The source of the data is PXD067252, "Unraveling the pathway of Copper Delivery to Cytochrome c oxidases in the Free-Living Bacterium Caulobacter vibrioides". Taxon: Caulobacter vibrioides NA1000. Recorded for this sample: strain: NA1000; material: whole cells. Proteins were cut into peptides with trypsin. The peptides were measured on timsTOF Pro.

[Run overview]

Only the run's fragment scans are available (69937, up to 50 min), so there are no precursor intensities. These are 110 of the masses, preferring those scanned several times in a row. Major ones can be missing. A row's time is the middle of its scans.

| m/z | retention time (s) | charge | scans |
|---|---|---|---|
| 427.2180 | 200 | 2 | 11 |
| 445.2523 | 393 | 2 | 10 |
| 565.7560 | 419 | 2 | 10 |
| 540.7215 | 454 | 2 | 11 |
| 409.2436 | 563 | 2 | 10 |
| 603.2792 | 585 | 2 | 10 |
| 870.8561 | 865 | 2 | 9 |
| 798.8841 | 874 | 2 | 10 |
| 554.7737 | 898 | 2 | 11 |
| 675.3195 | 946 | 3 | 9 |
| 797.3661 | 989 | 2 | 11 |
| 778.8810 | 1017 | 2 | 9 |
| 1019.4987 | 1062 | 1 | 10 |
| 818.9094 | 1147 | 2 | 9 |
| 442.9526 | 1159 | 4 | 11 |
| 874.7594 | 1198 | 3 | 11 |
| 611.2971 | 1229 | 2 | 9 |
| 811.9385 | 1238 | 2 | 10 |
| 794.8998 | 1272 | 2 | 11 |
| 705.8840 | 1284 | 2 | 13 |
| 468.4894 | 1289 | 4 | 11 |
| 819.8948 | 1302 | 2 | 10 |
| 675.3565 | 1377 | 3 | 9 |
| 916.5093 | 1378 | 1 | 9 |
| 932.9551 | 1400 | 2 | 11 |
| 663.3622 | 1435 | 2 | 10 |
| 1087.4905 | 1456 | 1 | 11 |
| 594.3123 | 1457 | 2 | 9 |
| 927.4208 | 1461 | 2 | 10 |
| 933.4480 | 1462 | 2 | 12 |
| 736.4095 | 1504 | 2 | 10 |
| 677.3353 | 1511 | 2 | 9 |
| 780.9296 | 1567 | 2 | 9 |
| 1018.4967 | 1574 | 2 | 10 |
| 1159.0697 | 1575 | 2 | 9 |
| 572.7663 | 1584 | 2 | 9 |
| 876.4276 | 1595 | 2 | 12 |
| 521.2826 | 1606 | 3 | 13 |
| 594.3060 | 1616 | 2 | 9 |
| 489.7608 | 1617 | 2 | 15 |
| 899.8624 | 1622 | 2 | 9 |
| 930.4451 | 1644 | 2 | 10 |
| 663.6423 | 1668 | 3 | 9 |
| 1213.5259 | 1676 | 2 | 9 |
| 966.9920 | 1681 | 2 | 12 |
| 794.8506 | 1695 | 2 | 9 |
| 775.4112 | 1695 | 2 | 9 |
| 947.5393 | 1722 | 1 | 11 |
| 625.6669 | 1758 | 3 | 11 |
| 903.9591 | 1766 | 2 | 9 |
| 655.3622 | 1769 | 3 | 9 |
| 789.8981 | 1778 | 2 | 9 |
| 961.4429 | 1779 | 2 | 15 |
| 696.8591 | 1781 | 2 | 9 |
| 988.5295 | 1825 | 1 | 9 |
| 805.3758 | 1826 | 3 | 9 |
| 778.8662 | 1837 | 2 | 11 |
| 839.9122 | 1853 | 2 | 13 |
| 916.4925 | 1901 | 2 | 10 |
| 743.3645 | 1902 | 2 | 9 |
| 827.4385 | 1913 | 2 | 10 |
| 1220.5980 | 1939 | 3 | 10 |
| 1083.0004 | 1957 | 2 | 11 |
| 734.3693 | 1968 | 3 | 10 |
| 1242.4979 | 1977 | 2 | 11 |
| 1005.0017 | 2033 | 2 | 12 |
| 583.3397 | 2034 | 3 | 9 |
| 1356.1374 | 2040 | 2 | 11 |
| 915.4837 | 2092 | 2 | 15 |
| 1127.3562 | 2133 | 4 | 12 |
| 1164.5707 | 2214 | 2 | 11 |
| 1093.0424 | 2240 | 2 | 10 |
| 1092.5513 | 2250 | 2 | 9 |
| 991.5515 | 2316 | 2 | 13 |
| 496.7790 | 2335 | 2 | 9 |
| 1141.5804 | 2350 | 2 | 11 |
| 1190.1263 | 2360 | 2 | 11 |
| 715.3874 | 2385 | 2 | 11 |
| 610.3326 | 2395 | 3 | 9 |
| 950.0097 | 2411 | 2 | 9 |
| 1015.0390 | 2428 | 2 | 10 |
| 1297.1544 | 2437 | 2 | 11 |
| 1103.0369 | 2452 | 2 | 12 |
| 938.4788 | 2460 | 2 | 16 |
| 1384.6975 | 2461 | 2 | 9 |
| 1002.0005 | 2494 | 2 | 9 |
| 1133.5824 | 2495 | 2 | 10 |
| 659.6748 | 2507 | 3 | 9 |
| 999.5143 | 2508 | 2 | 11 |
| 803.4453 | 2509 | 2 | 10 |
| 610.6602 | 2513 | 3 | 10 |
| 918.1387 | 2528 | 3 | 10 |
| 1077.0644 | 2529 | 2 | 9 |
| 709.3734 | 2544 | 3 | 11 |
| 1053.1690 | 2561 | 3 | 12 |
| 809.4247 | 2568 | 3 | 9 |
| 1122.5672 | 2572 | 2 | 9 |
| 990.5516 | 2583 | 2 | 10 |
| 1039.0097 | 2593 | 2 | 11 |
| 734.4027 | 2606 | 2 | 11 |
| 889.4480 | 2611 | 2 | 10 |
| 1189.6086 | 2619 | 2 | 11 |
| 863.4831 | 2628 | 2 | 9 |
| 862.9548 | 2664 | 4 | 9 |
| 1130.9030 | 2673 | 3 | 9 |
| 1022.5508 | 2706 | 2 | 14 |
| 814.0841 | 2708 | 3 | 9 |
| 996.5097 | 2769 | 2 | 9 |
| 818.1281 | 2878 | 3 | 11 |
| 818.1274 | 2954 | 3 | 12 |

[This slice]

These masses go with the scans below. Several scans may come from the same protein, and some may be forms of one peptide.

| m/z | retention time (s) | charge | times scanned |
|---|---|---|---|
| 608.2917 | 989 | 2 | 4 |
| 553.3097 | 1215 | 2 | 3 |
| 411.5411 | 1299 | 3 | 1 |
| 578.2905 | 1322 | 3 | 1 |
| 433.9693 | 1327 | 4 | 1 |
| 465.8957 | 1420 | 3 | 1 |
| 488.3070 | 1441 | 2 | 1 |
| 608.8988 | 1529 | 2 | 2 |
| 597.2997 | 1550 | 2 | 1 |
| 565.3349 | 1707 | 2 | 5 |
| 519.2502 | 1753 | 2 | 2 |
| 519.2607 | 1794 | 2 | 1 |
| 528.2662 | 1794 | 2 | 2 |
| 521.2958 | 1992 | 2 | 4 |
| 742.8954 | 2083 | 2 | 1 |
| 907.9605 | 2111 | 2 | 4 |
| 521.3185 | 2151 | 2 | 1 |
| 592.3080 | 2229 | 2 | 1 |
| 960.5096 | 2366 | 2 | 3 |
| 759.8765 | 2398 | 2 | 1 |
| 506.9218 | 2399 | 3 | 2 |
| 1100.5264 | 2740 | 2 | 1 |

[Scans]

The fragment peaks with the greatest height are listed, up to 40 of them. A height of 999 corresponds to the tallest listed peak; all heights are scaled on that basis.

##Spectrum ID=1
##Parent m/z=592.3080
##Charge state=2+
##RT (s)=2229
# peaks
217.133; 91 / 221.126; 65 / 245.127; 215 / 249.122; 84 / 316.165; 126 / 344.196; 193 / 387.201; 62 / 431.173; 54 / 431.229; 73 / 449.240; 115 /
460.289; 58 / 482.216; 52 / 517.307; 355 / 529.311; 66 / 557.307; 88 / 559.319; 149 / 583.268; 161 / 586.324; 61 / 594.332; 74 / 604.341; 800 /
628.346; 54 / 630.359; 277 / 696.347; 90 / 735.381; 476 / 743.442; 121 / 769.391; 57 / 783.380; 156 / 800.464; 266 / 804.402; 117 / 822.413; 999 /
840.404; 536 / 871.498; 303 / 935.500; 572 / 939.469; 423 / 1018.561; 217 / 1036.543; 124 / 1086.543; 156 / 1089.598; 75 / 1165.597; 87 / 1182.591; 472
Candidates:
  FTLSMSGATLR (99%)
Source protein: Type I secretion protein CdzA, transmembrane ATPase/peptidase (cdzA, A0A0H3C646)
Peak labels: 822.413 = y(8); 604.341 = y(6); 935.500 = y(9); 735.381 = y(7); 517.307 = y(5); 344.196 = b(3)-H2O; 1036.543 = y(10); 804.402 = y(8)-H2O; 449.240 = b(4); 249.122 = b(2); 431.229 = b(4)-H2O; 221.126 = a(2); 586.324 = y(6)-H2O; 460.289 = y(4)

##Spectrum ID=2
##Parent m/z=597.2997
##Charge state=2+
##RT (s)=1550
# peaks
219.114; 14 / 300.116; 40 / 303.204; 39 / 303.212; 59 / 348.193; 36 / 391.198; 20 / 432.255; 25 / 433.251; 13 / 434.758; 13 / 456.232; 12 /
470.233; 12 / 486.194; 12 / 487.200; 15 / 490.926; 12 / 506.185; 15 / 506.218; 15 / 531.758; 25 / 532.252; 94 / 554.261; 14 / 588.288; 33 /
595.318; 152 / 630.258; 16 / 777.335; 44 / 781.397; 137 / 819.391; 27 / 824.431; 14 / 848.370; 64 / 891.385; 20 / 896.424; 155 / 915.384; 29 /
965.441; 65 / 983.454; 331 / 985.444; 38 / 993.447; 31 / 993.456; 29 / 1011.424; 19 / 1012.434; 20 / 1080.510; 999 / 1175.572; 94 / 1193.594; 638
Candidates:
  LPSDWYEKR (99%)
Source protein: Type I secretion protein CdzA, transmembrane ATPase/peptidase (cdzA, A0A0H3C646)
Peak labels: 1080.510 = y(8); 1193.594 = parent; 983.454 = y(7); 896.424 = y(6); 595.318 = y(4); 781.397 = y(5); 965.441 = y(7)-H2O; 303.212 = y(2); 300.116 = int. PSD; 588.288 = parent-H2O^2; 432.255 = y(3); 391.198 = y(5)^2; 891.385 = b(7); 486.194 = int. PSDW
Looks chimeric with: ALYAFC(cam)DAHK, 2+, precursor 598.28. Ions: 348.193 = b(3); 470.233 = y(4); 777.335 = y(6); 848.370 = y(7)

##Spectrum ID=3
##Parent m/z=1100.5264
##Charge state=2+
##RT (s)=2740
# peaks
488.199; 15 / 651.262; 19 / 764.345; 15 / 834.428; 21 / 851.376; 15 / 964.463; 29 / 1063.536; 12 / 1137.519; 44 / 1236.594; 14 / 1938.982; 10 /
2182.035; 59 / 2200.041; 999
Candidates:
  MPMQYLSLVGDMGSTLSGGQK (90%)
Source protein: Type I secretion protein CdzA, transmembrane ATPase/peptidase (cdzA, A0A0H3C646)
Peak labels: 2200.041 = parent; 1137.519 = y(12); 964.463 = b(8); 834.428 = y(9); 651.262 = b(5); 488.199 = b(4); 851.376 = b(7); 764.345 = b(6); 1236.594 = y(13); 1063.536 = b(9)

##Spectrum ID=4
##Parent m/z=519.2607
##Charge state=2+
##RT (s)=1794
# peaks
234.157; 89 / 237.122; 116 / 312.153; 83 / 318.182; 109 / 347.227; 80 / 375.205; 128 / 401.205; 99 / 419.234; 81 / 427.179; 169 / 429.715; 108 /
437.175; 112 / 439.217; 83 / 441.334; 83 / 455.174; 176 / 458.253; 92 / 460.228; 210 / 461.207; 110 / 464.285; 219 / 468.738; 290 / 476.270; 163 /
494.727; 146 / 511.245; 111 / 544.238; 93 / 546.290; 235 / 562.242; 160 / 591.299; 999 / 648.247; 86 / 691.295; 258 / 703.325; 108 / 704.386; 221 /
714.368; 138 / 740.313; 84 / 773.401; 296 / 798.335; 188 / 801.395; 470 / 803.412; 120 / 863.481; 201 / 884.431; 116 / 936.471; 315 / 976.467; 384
Candidates:
  TYS(-h2o)LDELSK (90%)
Source protein: Type I secretion protein CdzA, transmembrane ATPase/peptidase (cdzA, A0A0H3C646)
Peak labels: 591.299 = y(5); 936.471 = y(8); 773.401 = y(7); 468.738 = y(8)^2; 691.295 = b(6); 704.386 = y(6); 460.228 = y(8)-NH3^2; 427.179 = int. S(-h2o)LDE; 476.270 = y(4); 562.242 = b(5); 237.122 = a(2); 544.238 = b(5)-H2O; 458.253 = y(4)-H2O; 347.227 = y(3)

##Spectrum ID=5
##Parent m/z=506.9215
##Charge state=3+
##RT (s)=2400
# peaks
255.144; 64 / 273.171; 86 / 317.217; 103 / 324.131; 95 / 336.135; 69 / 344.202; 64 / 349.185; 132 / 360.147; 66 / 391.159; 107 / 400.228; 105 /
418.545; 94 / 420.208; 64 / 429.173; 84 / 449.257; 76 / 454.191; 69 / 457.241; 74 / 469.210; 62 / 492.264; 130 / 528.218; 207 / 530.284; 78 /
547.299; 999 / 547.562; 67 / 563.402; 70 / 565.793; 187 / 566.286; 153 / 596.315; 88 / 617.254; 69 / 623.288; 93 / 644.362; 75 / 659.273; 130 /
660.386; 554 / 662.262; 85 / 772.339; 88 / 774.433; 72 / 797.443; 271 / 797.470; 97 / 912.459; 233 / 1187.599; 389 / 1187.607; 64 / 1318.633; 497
Candidates:
  SIMGFADHLGFAPR (99%)
Source protein: Type I secretion protein CdzA, transmembrane ATPase/peptidase (cdzA, A0A0H3C646)
Peak labels: 547.299 = y(5); 660.386 = y(6); 1318.633 = y(12); 1187.599 = y(11); 797.443 = y(7); 912.459 = y(8); 565.793 = y(10)^2; 492.264 = y(9)^2; 391.159 = int. GFAD; 324.131 = int. ADH; 255.144 = y(2)-NH3

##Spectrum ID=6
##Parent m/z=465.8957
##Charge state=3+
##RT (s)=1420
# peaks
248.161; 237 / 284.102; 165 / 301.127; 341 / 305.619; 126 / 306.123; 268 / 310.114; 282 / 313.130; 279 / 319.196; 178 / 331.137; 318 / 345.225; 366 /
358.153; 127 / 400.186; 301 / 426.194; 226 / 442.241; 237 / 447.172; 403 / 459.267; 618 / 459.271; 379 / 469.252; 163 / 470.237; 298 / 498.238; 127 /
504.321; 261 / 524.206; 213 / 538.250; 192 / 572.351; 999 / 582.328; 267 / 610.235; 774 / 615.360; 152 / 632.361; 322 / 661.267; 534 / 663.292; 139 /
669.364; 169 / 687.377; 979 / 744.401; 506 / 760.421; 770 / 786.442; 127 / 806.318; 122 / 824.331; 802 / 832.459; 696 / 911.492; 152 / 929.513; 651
Candidates:
  YHGHDVDLNGLR (99%)
Source protein: Type I secretion protein CdzA, transmembrane ATPase/peptidase (cdzA, A0A0H3C646)
Peak labels: 572.351 = y(5); 687.377 = y(6); 824.331 = b(7); 610.235 = b(5); 459.267 = y(4); 447.172 = int. HGHD; 345.225 = y(3); 301.127 = b(2); 310.114 = int. GHD; 442.241 = y(4)-NH3; 669.364 = y(6)-H2O; 358.153 = b(3); 786.442 = y(7); 305.619 = b(5)^2; 806.318 = b(7)-H2O

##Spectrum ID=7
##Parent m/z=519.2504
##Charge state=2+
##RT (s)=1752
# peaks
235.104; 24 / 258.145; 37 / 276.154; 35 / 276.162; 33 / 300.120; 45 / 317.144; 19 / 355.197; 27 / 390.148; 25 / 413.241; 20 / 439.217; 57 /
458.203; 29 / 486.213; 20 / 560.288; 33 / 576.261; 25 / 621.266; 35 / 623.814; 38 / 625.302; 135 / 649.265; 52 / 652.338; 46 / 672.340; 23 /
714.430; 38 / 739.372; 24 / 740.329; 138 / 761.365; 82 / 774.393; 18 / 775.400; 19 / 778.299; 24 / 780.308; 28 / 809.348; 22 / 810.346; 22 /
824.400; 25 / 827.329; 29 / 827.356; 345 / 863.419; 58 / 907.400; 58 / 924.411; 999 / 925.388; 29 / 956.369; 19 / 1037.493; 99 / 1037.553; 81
Compared with scan 2, the neutral mass is about 156.10 Da lighter. Shifted by that mass: scan 2's y(3) to 276.154 (y(2) here), y(4) to 439.217 (y(3) here), y(5) to 625.302 (y(4) here), y(6) to 740.329 (y(5) here), y(7) to 827.356 (y(6) here).
Candidates:
  LPSDWYEK (99%)
Source protein: Type I secretion protein CdzA, transmembrane ATPase/peptidase (cdzA, A0A0H3C646)
Peak labels: 924.411 = y(7); 827.356 = y(6); 740.329 = y(5); 625.302 = y(4); 1037.493 = parent; 907.400 = y(7)-NH3; 439.217 = y(3); 649.265 = int. PSDWY; 300.120 = int. PSD; 258.145 = y(2)-H2O; 276.154 = y(2); 778.299 = int. PSDWYE; 810.346 = y(6)-NH3; 809.348 = y(6)-H2O

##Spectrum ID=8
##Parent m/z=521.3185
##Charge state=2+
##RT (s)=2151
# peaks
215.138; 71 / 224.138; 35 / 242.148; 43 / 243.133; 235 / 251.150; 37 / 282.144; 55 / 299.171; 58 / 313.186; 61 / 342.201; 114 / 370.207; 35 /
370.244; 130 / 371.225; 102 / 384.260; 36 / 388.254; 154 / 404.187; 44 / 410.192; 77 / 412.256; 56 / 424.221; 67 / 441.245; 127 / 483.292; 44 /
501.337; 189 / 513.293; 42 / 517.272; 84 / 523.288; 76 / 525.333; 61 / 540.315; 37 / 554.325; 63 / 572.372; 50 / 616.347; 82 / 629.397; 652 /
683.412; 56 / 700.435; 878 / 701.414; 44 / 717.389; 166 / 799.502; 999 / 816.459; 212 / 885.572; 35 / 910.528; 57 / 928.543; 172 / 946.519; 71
Candidates:
  LEVAGALQLK (99%)
Source protein: Type I secretion protein CdzA, transmembrane ATPase/peptidase (cdzA, A0A0H3C646)
Peak labels: 799.502 = y(8); 700.435 = y(7); 629.397 = y(6); 243.133 = b(2); 501.337 = y(4); 928.543 = y(9); 388.254 = y(3); 370.244 = y(3)-H2O; 342.201 = b(3); 371.225 = y(3)-NH3; 523.288 = b(6)-H2O; 215.138 = a(2); 313.186 = int. ALQ; 299.171 = int. VAGA; 910.528 = y(9)-H2O; 683.412 = y(7)-NH3; 572.372 = y(5); 242.148 = int. LQ; 370.207 = int. GALQ

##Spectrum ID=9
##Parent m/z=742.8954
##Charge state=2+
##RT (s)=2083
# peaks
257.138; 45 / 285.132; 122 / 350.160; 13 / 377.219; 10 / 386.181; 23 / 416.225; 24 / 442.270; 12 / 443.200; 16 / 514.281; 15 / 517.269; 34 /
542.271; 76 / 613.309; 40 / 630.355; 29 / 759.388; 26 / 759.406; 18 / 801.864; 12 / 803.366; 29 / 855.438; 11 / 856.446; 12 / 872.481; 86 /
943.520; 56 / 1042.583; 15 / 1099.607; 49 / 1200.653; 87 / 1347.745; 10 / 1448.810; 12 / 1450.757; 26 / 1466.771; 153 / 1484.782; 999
Candidates:
  HFTGVALELTPSGR (99%)
Source protein: Type I secretion protein CdzA, transmembrane ATPase/peptidase (cdzA, A0A0H3C646)
Peak labels: 1484.782 = parent; 285.132 = b(2); 1200.653 = y(12); 872.481 = y(8); 542.271 = b(5); 943.520 = y(9); 1099.607 = y(11); 257.138 = a(2); 613.309 = b(6); 517.269 = y(5); 630.355 = y(6); 416.225 = y(4); 386.181 = b(3); 759.406 = y(7); 443.200 = b(4); 1042.583 = y(10); 855.438 = b(8); 1347.745 = y(13)

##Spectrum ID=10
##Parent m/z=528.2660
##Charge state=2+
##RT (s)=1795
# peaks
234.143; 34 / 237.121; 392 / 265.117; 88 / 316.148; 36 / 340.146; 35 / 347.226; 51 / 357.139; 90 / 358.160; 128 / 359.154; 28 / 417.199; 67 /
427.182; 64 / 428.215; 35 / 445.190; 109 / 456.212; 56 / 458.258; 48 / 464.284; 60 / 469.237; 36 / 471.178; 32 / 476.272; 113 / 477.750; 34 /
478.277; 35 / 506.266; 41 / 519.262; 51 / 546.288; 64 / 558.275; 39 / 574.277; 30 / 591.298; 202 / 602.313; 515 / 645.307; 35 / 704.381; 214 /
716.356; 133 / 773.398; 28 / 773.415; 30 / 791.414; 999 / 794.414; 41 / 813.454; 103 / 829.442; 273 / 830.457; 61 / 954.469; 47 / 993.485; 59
Against scan 4, the neutral mass is about 18.01 Da heavier. Recurring here: scan 4's y(3), y(4), y(5) and y(6). Moved by the same mass, divided by the ion's charge: that scan's y(7) to 791.414, y(8) to 954.469, y(8)^2 to 477.750.
Candidates:
  TYSLDELSK (99%)
Source protein: Type I secretion protein CdzA, transmembrane ATPase/peptidase (cdzA, A0A0H3C646)
Peak labels: 791.414 = y(7); 237.121 = a(2); 704.381 = y(6); 591.298 = y(5); 358.160 = int. LDE; 476.272 = y(4); 445.190 = int. SLDE; 265.117 = b(2); 347.226 = y(3); 519.262 = parent-H2O^2; 458.258 = y(4)-H2O; 954.469 = y(8); 316.148 = int. SLD; 469.237 = y(8)-NH3^2; 234.143 = y(2); 477.750 = y(8)^2; 574.277 = y(5)-NH3; 773.398 = y(7)-H2O

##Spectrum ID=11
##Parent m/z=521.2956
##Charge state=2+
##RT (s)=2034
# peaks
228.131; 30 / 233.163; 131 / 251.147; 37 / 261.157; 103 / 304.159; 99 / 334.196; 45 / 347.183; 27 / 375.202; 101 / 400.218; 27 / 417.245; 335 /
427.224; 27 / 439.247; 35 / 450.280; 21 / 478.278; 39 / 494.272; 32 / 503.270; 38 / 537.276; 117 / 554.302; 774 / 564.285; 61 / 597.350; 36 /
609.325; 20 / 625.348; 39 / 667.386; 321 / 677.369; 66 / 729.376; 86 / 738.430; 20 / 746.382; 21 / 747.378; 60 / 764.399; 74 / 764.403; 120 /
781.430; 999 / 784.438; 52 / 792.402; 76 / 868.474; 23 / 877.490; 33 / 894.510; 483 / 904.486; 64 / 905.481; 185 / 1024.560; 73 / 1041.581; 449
Candidates:
  FLNLHLER (99%)
Source protein: Type I secretion protein CdzA, transmembrane ATPase/peptidase (cdzA, A0A0H3C646)
Peak labels: 781.430 = y(6); 554.302 = y(4); 894.510 = y(7); 1041.581 = parent; 417.245 = y(3); 667.386 = y(5); 233.163 = a(2); 764.403 = y(6)-NH3; 537.276 = y(4)-NH3; 261.157 = b(2); 375.202 = b(3); 304.159 = y(2); 334.196 = y(5)^2; 478.278 = int. LNLH; 625.348 = b(5); 251.147 = int. LH; 597.350 = a(5); 439.247 = y(7)-NH3^2; 877.490 = y(7)-NH3; 400.218 = y(3)-NH3; 738.430 = b(6)

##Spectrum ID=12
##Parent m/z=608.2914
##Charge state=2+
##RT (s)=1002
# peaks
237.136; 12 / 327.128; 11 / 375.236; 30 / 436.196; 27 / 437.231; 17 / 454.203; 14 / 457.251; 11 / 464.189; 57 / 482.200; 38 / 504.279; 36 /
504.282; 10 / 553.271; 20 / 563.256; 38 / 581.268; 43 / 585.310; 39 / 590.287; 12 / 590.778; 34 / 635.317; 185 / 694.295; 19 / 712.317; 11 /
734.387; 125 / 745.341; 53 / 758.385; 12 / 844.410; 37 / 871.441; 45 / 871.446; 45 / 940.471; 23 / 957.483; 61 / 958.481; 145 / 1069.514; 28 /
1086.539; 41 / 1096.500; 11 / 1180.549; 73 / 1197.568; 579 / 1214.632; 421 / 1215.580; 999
Candidates:
  EQSHVMETVR (99%)
Source protein: Type I secretion protein CdzA, transmembrane ATPase/peptidase (cdzA, A0A0H3C646)
Peak labels: 1215.580 = parent; 635.317 = y(5); 958.481 = y(8); 734.387 = y(6); 464.189 = b(4)-H2O; 871.446 = y(7); 581.268 = b(5); 1086.539 = y(9); 563.256 = b(5)-H2O; 482.200 = b(4); 504.279 = y(4); 375.236 = y(3); 1069.514 = y(9)-NH3; 940.471 = y(8)-H2O; 553.271 = a(5); 694.295 = b(6)-H2O; 454.203 = a(4); 327.128 = b(3)-H2O
Looks chimeric with: KEIVC(cam)GAPNAR, 2+, precursor 607.82. Ions: 457.251 = y(4); 585.310 = y(6); 745.341 = y(7); 758.385 = b(7); 844.410 = y(8)

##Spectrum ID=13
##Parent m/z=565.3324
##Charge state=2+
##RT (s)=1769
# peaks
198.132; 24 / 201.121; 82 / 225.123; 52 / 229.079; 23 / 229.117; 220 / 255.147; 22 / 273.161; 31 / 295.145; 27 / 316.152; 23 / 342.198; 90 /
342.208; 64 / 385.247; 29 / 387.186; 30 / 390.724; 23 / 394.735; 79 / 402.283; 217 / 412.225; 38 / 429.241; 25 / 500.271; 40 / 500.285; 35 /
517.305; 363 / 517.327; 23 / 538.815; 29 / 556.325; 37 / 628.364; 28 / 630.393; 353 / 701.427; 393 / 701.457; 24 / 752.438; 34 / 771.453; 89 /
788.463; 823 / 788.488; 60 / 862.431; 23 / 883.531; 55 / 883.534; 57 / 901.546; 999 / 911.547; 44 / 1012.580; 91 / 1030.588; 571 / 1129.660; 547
Candidates:
  VELSALDKVR (99%)
Source protein: Type I secretion protein CdzA, transmembrane ATPase/peptidase (cdzA, A0A0H3C646)
Peak labels: 901.546 = y(8); 788.463 = y(7); 1030.588 = y(9); 1129.660 = parent; 701.427 = y(6); 517.305 = y(4); 630.393 = y(5); 229.117 = b(2); 402.283 = y(3); 1012.580 = y(9)-H2O; 342.198 = b(3); 201.121 = a(2); 394.735 = y(7)^2; 883.534 = y(8)-H2O; 500.271 = b(5); 556.325 = parent-H2O^2; 500.285 = y(4)-NH3; 387.186 = int. SALD; 385.247 = int. LSAL

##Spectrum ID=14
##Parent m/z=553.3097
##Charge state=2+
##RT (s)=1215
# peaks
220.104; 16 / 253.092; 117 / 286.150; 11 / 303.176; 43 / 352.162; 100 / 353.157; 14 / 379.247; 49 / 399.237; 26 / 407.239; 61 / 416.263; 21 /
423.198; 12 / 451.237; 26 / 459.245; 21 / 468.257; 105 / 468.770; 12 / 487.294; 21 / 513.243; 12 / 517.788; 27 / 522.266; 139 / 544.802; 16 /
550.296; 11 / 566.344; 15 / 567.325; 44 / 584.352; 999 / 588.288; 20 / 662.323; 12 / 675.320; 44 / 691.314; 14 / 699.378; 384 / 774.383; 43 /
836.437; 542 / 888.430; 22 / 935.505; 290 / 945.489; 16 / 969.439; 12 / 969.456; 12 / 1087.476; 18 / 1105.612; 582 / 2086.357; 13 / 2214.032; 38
Candidates:
  AVVHDPALGAR (99%)
Source protein: Type I secretion protein CdzA, transmembrane ATPase/peptidase (cdzA, A0A0H3C646)
Peak labels: 584.352 = y(6); 1105.612 = parent; 836.437 = y(8); 699.378 = y(7); 935.505 = y(9); 522.266 = b(5); 253.092 = int. HD; 468.257 = y(9)^2; 352.162 = int. VHD; 407.239 = b(4); 379.247 = a(4); 567.325 = y(6)-NH3; 303.176 = y(3); 517.788 = y(10)^2; 399.237 = y(4)-NH3; 416.263 = y(4); 487.294 = y(5); 459.245 = y(9)-H2O^2; 544.802 = parent-NH3^2; 286.150 = y(3)-NH3

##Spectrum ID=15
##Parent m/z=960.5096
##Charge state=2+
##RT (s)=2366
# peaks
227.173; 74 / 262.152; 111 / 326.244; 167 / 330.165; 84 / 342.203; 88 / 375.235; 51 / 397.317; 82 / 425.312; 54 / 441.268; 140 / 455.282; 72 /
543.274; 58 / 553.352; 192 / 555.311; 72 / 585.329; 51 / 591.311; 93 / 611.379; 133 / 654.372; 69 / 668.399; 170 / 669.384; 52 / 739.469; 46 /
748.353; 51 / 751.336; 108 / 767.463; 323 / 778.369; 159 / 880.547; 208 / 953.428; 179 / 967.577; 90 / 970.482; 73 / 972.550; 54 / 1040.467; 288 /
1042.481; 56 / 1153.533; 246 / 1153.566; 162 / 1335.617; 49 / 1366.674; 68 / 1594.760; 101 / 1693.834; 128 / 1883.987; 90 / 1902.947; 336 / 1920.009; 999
Candidates:
  ILVVEGGVLSTTC(cam)SELSR (99%)
Source protein: Type I secretion protein CdzA, transmembrane ATPase/peptidase (cdzA, A0A0H3C646)
Peak labels: 1920.009 = parent; 767.463 = b(8); 1040.467 = y(9); 880.547 = b(9); 953.428 = y(8); 668.399 = b(7); 326.244 = b(3); 1153.566 = y(10); 441.268 = int. LVVE; 611.379 = b(6); 1693.834 = y(16); 262.152 = y(2); 751.336 = y(6); 1594.760 = y(15); 591.311 = y(5); 967.577 = b(10); 330.165 = int. SEL; 397.317 = a(4); 227.173 = b(2); 1366.674 = y(13); 425.312 = b(4); 375.235 = y(3); 748.353 = y(14)^2; 739.469 = a(8)

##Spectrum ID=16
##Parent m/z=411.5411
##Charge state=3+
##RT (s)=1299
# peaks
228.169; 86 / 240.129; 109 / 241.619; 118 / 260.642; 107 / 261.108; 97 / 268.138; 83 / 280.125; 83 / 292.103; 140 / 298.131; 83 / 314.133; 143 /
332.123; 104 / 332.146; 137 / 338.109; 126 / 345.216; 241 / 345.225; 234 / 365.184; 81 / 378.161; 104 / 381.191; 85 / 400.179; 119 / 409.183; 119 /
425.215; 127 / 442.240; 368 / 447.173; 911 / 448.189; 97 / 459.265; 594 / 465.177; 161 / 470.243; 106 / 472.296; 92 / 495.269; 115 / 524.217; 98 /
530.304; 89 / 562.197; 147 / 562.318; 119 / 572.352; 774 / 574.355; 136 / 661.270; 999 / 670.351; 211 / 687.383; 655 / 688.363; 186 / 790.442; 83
Against scan 6, this peptide measures about 163.06 Da lighter. Recurring here: scan 6's y(3), y(4), y(5) and y(6). Shifted by that mass: scan 6's b(5) to 447.173 (b(4) here), b(7) to 661.270 (b(6) here).
Candidates:
  HGHDVDLNGLR (99%)
Source protein: Type I secretion protein CdzA, transmembrane ATPase/peptidase (cdzA, A0A0H3C646)
Peak labels: 661.270 = b(6); 447.173 = b(4); 572.352 = y(5); 687.383 = y(6); 459.265 = y(4); 442.240 = y(4)-NH3; 345.225 = y(3); 670.351 = y(6)-NH3; 314.133 = b(3)-H2O; 332.146 = b(3); 409.183 = int. GHDV

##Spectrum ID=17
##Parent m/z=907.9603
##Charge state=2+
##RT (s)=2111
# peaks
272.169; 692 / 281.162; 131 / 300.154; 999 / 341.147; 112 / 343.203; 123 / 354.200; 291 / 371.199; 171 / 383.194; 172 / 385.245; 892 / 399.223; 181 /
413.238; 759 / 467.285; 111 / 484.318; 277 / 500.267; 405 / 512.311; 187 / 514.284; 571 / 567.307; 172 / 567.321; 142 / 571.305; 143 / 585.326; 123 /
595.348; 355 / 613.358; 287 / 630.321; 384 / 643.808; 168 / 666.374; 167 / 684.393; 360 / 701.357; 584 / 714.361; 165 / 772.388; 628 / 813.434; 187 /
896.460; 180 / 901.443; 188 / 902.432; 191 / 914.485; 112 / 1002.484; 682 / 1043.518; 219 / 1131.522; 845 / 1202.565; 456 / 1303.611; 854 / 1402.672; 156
Candidates:
  LADIVTAETEAADTAAPR (99%)
Source protein: Type I secretion protein CdzA, transmembrane ATPase/peptidase (cdzA, A0A0H3C646)
Peak labels: 300.154 = b(3); 385.245 = a(4); 1303.611 = y(13); 1131.522 = y(11); 413.238 = b(4); 272.169 = y(2); 1002.484 = y(10); 772.388 = y(8); 701.357 = y(7); 1202.565 = y(12); 630.321 = y(6); 684.393 = b(7); 595.348 = b(6)-H2O; 613.358 = b(6); 1043.518 = b(10); 901.443 = y(9); 512.311 = b(5); 813.434 = b(8); 399.223 = int. ADIV; 896.460 = b(9)-H2O; 643.808 = y(13)-NH3^2; 666.374 = b(7)-H2O; 1402.672 = y(14); 343.203 = y(3); 914.485 = b(9)

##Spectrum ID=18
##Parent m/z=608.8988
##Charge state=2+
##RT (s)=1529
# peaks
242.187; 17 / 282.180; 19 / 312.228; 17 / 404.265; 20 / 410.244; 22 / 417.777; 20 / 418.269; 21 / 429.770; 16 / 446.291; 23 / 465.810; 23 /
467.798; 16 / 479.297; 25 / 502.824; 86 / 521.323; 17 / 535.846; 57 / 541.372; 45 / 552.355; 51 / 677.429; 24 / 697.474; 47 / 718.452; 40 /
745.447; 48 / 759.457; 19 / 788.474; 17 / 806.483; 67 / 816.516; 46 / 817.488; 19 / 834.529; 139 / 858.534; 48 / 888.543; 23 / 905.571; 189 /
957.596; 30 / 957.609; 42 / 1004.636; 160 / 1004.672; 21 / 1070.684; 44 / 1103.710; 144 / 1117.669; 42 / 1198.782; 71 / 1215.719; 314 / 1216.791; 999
Candidates:
  IVVAHRPALLK (99%)
Source protein: Type I secretion protein CdzA, transmembrane ATPase/peptidase (cdzA, A0A0H3C646)
Peak labels: 1216.791 = parent; 905.571 = y(8); 1004.636 = y(9); 1103.710 = y(10); 834.529 = y(7); 502.824 = y(9)^2; 535.846 = b(10)^2; 552.355 = y(10)^2; 697.474 = y(6); 541.372 = y(5); 1070.684 = b(10); 957.596 = b(9); 479.297 = b(9)^2; 888.543 = y(8)-NH3; 417.777 = y(7)^2; 282.180 = int. PAL; 242.187 = y(2)-H2O; 312.228 = b(3)

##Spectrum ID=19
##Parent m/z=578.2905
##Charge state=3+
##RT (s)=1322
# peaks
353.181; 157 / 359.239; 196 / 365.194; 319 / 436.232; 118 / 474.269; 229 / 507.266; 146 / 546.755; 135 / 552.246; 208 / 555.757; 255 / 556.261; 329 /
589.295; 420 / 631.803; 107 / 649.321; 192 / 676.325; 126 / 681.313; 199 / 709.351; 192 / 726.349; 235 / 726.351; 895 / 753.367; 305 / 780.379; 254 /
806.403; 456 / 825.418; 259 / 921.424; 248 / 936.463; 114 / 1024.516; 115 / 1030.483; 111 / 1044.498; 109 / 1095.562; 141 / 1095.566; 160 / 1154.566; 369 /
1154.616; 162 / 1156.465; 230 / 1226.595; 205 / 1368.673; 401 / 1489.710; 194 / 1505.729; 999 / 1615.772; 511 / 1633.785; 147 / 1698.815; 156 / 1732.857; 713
Candidates:
  VQHAAMAAQVHDDIAR (99%)
Source protein: Type I secretion protein CdzA, transmembrane ATPase/peptidase (cdzA, A0A0H3C646)
Peak labels: 1505.729 = y(14); 726.351 = y(6); 1732.857 = parent; 1615.772 = y(15)-H2O; 589.295 = y(5); 1368.673 = y(13); 365.194 = b(3); 753.367 = y(14)^2; 825.418 = y(7); 780.379 = b(8); 474.269 = y(4); 1226.595 = y(11); 359.239 = y(3); 649.321 = y(12)^2; 709.351 = b(7); 1633.785 = y(15); 507.266 = b(5); 1095.562 = y(10); 676.325 = y(13)-NH3^2; 436.232 = b(4); 1024.516 = y(9); 936.463 = y(8)-NH3

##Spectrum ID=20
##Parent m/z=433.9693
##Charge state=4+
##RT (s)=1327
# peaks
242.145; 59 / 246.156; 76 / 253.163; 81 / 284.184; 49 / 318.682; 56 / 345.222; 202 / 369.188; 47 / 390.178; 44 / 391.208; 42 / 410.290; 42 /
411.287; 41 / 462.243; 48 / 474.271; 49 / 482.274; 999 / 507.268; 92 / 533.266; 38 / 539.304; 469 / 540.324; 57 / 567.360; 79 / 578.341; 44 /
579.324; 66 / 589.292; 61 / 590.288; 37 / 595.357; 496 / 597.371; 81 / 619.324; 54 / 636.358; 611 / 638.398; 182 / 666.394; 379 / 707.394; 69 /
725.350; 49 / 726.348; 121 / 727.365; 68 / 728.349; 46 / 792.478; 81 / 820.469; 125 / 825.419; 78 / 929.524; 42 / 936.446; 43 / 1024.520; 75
The same neutral mass as scan 19, in a different charge state and at about the same time. The peaks in common include that scan's b(5), y(4), y(5), y(6), y(7) and y(9).
Candidates:
  VQHAAMAAQVHDDIAR (90%)
Source protein: Type I secretion protein CdzA, transmembrane ATPase/peptidase (cdzA, A0A0H3C646)
Peak labels: 726.348 = y(6); 507.268 = b(5); 825.419 = y(7); 246.156 = y(2); 1024.520 = y(9); 589.292 = y(5); 474.271 = y(4); 936.446 = y(8)-NH3
Looks chimeric with: LRPDLAPGHVAR, 3+, precursor 434.58. Ions: 345.222 = y(3); 482.274 = b(4); 539.304 = y(5); 595.357 = b(5); 636.358 = y(6); 666.394 = b(6); 707.394 = y(7); 820.469 = b(8)

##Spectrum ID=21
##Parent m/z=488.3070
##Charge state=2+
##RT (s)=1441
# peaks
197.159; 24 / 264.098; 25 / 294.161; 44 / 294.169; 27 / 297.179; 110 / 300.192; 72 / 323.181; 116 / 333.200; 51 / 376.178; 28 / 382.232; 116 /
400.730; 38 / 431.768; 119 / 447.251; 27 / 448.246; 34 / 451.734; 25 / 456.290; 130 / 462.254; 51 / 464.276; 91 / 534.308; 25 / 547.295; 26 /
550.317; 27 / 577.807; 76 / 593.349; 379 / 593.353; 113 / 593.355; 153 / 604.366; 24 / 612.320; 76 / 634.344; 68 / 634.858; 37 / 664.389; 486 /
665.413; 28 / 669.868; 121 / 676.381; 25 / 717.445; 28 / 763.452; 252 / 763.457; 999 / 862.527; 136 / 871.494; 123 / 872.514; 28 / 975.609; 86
Relative to scan 18, this peptide measures about 241.18 Da lighter. Shifted by that mass, divided by the ion's charge: scan 18's y(5) to 300.192 (y(3) here), y(6) to 456.290 (y(4) here), y(7) to 593.353 (y(5) here), y(7)^2 to 297.179 (y(5)^2 here), y(8) to 664.389 (y(6) here).
Candidates:
  IVVAHRPAL (99%)
Source protein: Type I secretion protein CdzA, transmembrane ATPase/peptidase (cdzA, A0A0H3C646)
Peak labels: 763.457 = y(7); 664.389 = y(6); 862.527 = y(8); 456.290 = y(4); 431.768 = y(8)^2; 382.232 = y(7)^2; 593.353 = y(5); 297.179 = y(5)^2; 464.276 = int. VAHR; 975.609 = parent; 300.192 = y(3); 462.254 = int. AHRP; 294.169 = int. HR

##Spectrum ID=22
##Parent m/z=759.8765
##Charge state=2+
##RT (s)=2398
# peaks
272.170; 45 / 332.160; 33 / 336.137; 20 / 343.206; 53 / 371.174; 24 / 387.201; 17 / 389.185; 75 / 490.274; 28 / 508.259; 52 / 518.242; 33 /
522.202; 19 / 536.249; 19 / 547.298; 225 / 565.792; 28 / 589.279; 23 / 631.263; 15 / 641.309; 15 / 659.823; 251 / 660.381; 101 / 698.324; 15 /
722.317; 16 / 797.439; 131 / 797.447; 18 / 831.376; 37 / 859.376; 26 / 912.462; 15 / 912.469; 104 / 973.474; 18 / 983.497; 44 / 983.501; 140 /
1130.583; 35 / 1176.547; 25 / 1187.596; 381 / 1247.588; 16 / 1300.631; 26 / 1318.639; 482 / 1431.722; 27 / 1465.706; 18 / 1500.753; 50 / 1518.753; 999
The same neutral mass as scan 5, in a different charge state and at about the same time. Recurring here: scan 5's y(5), y(6), y(7), y(8), y(10)^2, y(11) and y(12).
Candidates:
  SIMGFADHLGFAPR (99%)
Source protein: Type I secretion protein CdzA, transmembrane ATPase/peptidase (cdzA, A0A0H3C646)
Peak labels: 1518.753 = parent; 1318.639 = y(12); 1187.596 = y(11); 659.823 = y(12)^2; 547.298 = y(5); 983.501 = y(9); 797.439 = y(7); 912.469 = y(8); 660.381 = y(6); 389.185 = b(4); 343.206 = y(3); 508.259 = a(5); 272.170 = y(2); 831.376 = a(8); 1130.583 = y(10); 332.160 = b(3); 518.242 = b(5)-H2O; 565.792 = y(10)^2; 490.274 = y(4); 1431.722 = y(13); 859.376 = b(8); 1300.631 = y(12)-H2O; 1176.547 = b(11); 371.174 = b(4)-H2O; 589.279 = b(6)-H2O; 336.137 = int. MGF; 536.249 = b(5); 722.317 = b(7); 1247.588 = b(12)

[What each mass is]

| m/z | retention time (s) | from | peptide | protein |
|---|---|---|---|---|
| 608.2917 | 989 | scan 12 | EQSHVMETVR | cdzA |
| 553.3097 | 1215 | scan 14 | AVVHDPALGAR | cdzA |
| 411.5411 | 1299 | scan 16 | HGHDVDLNGLR | cdzA |
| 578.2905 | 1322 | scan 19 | VQHAAMAAQVHDDIAR | cdzA |
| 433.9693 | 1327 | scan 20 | VQHAAMAAQVHDDIAR | cdzA |
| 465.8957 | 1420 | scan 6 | YHGHDVDLNGLR | cdzA |
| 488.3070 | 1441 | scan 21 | IVVAHRPAL | cdzA |
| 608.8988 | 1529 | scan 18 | IVVAHRPALLK | cdzA |
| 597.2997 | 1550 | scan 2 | LPSDWYEKR | cdzA |
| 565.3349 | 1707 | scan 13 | VELSALDKVR | cdzA |
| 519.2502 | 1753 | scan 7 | LPSDWYEK | cdzA |
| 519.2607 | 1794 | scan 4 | TYS(-h2o)LDELSK | cdzA |
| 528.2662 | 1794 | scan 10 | TYSLDELSK | cdzA |
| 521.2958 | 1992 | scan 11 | FLNLHLER | cdzA |
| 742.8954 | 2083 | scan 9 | HFTGVALELTPSGR | cdzA |
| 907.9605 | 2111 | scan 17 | LADIVTAETEAADTAAPR | cdzA |
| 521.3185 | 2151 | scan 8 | LEVAGALQLK | cdzA |
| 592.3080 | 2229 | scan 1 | FTLSMSGATLR | cdzA |
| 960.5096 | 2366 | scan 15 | ILVVEGGVLSTTC(cam)SELSR | cdzA |
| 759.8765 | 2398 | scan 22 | SIMGFADHLGFAPR | cdzA |
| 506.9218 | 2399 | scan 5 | SIMGFADHLGFAPR | cdzA |
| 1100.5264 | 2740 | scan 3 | MPMQYLSLVGDMGSTLSGGQK | cdzA |

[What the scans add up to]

- Scans 1, 2, 3, 4, 5, 6, 7, 8, 9, 10, 11, 12, 13, 14, 15, 16, 17, 18, 19, 20, 21 and 22: 19 peptides of Type I secretion protein CdzA, transmembrane ATPase/peptidase (cdzA, A0A0H3C646). These scans cover residues 50-61, 64-88, 92-101, 124-157, 267-275, 358-367, 466-501, 605-641, 686-696 and 701-718 of its 726 residues.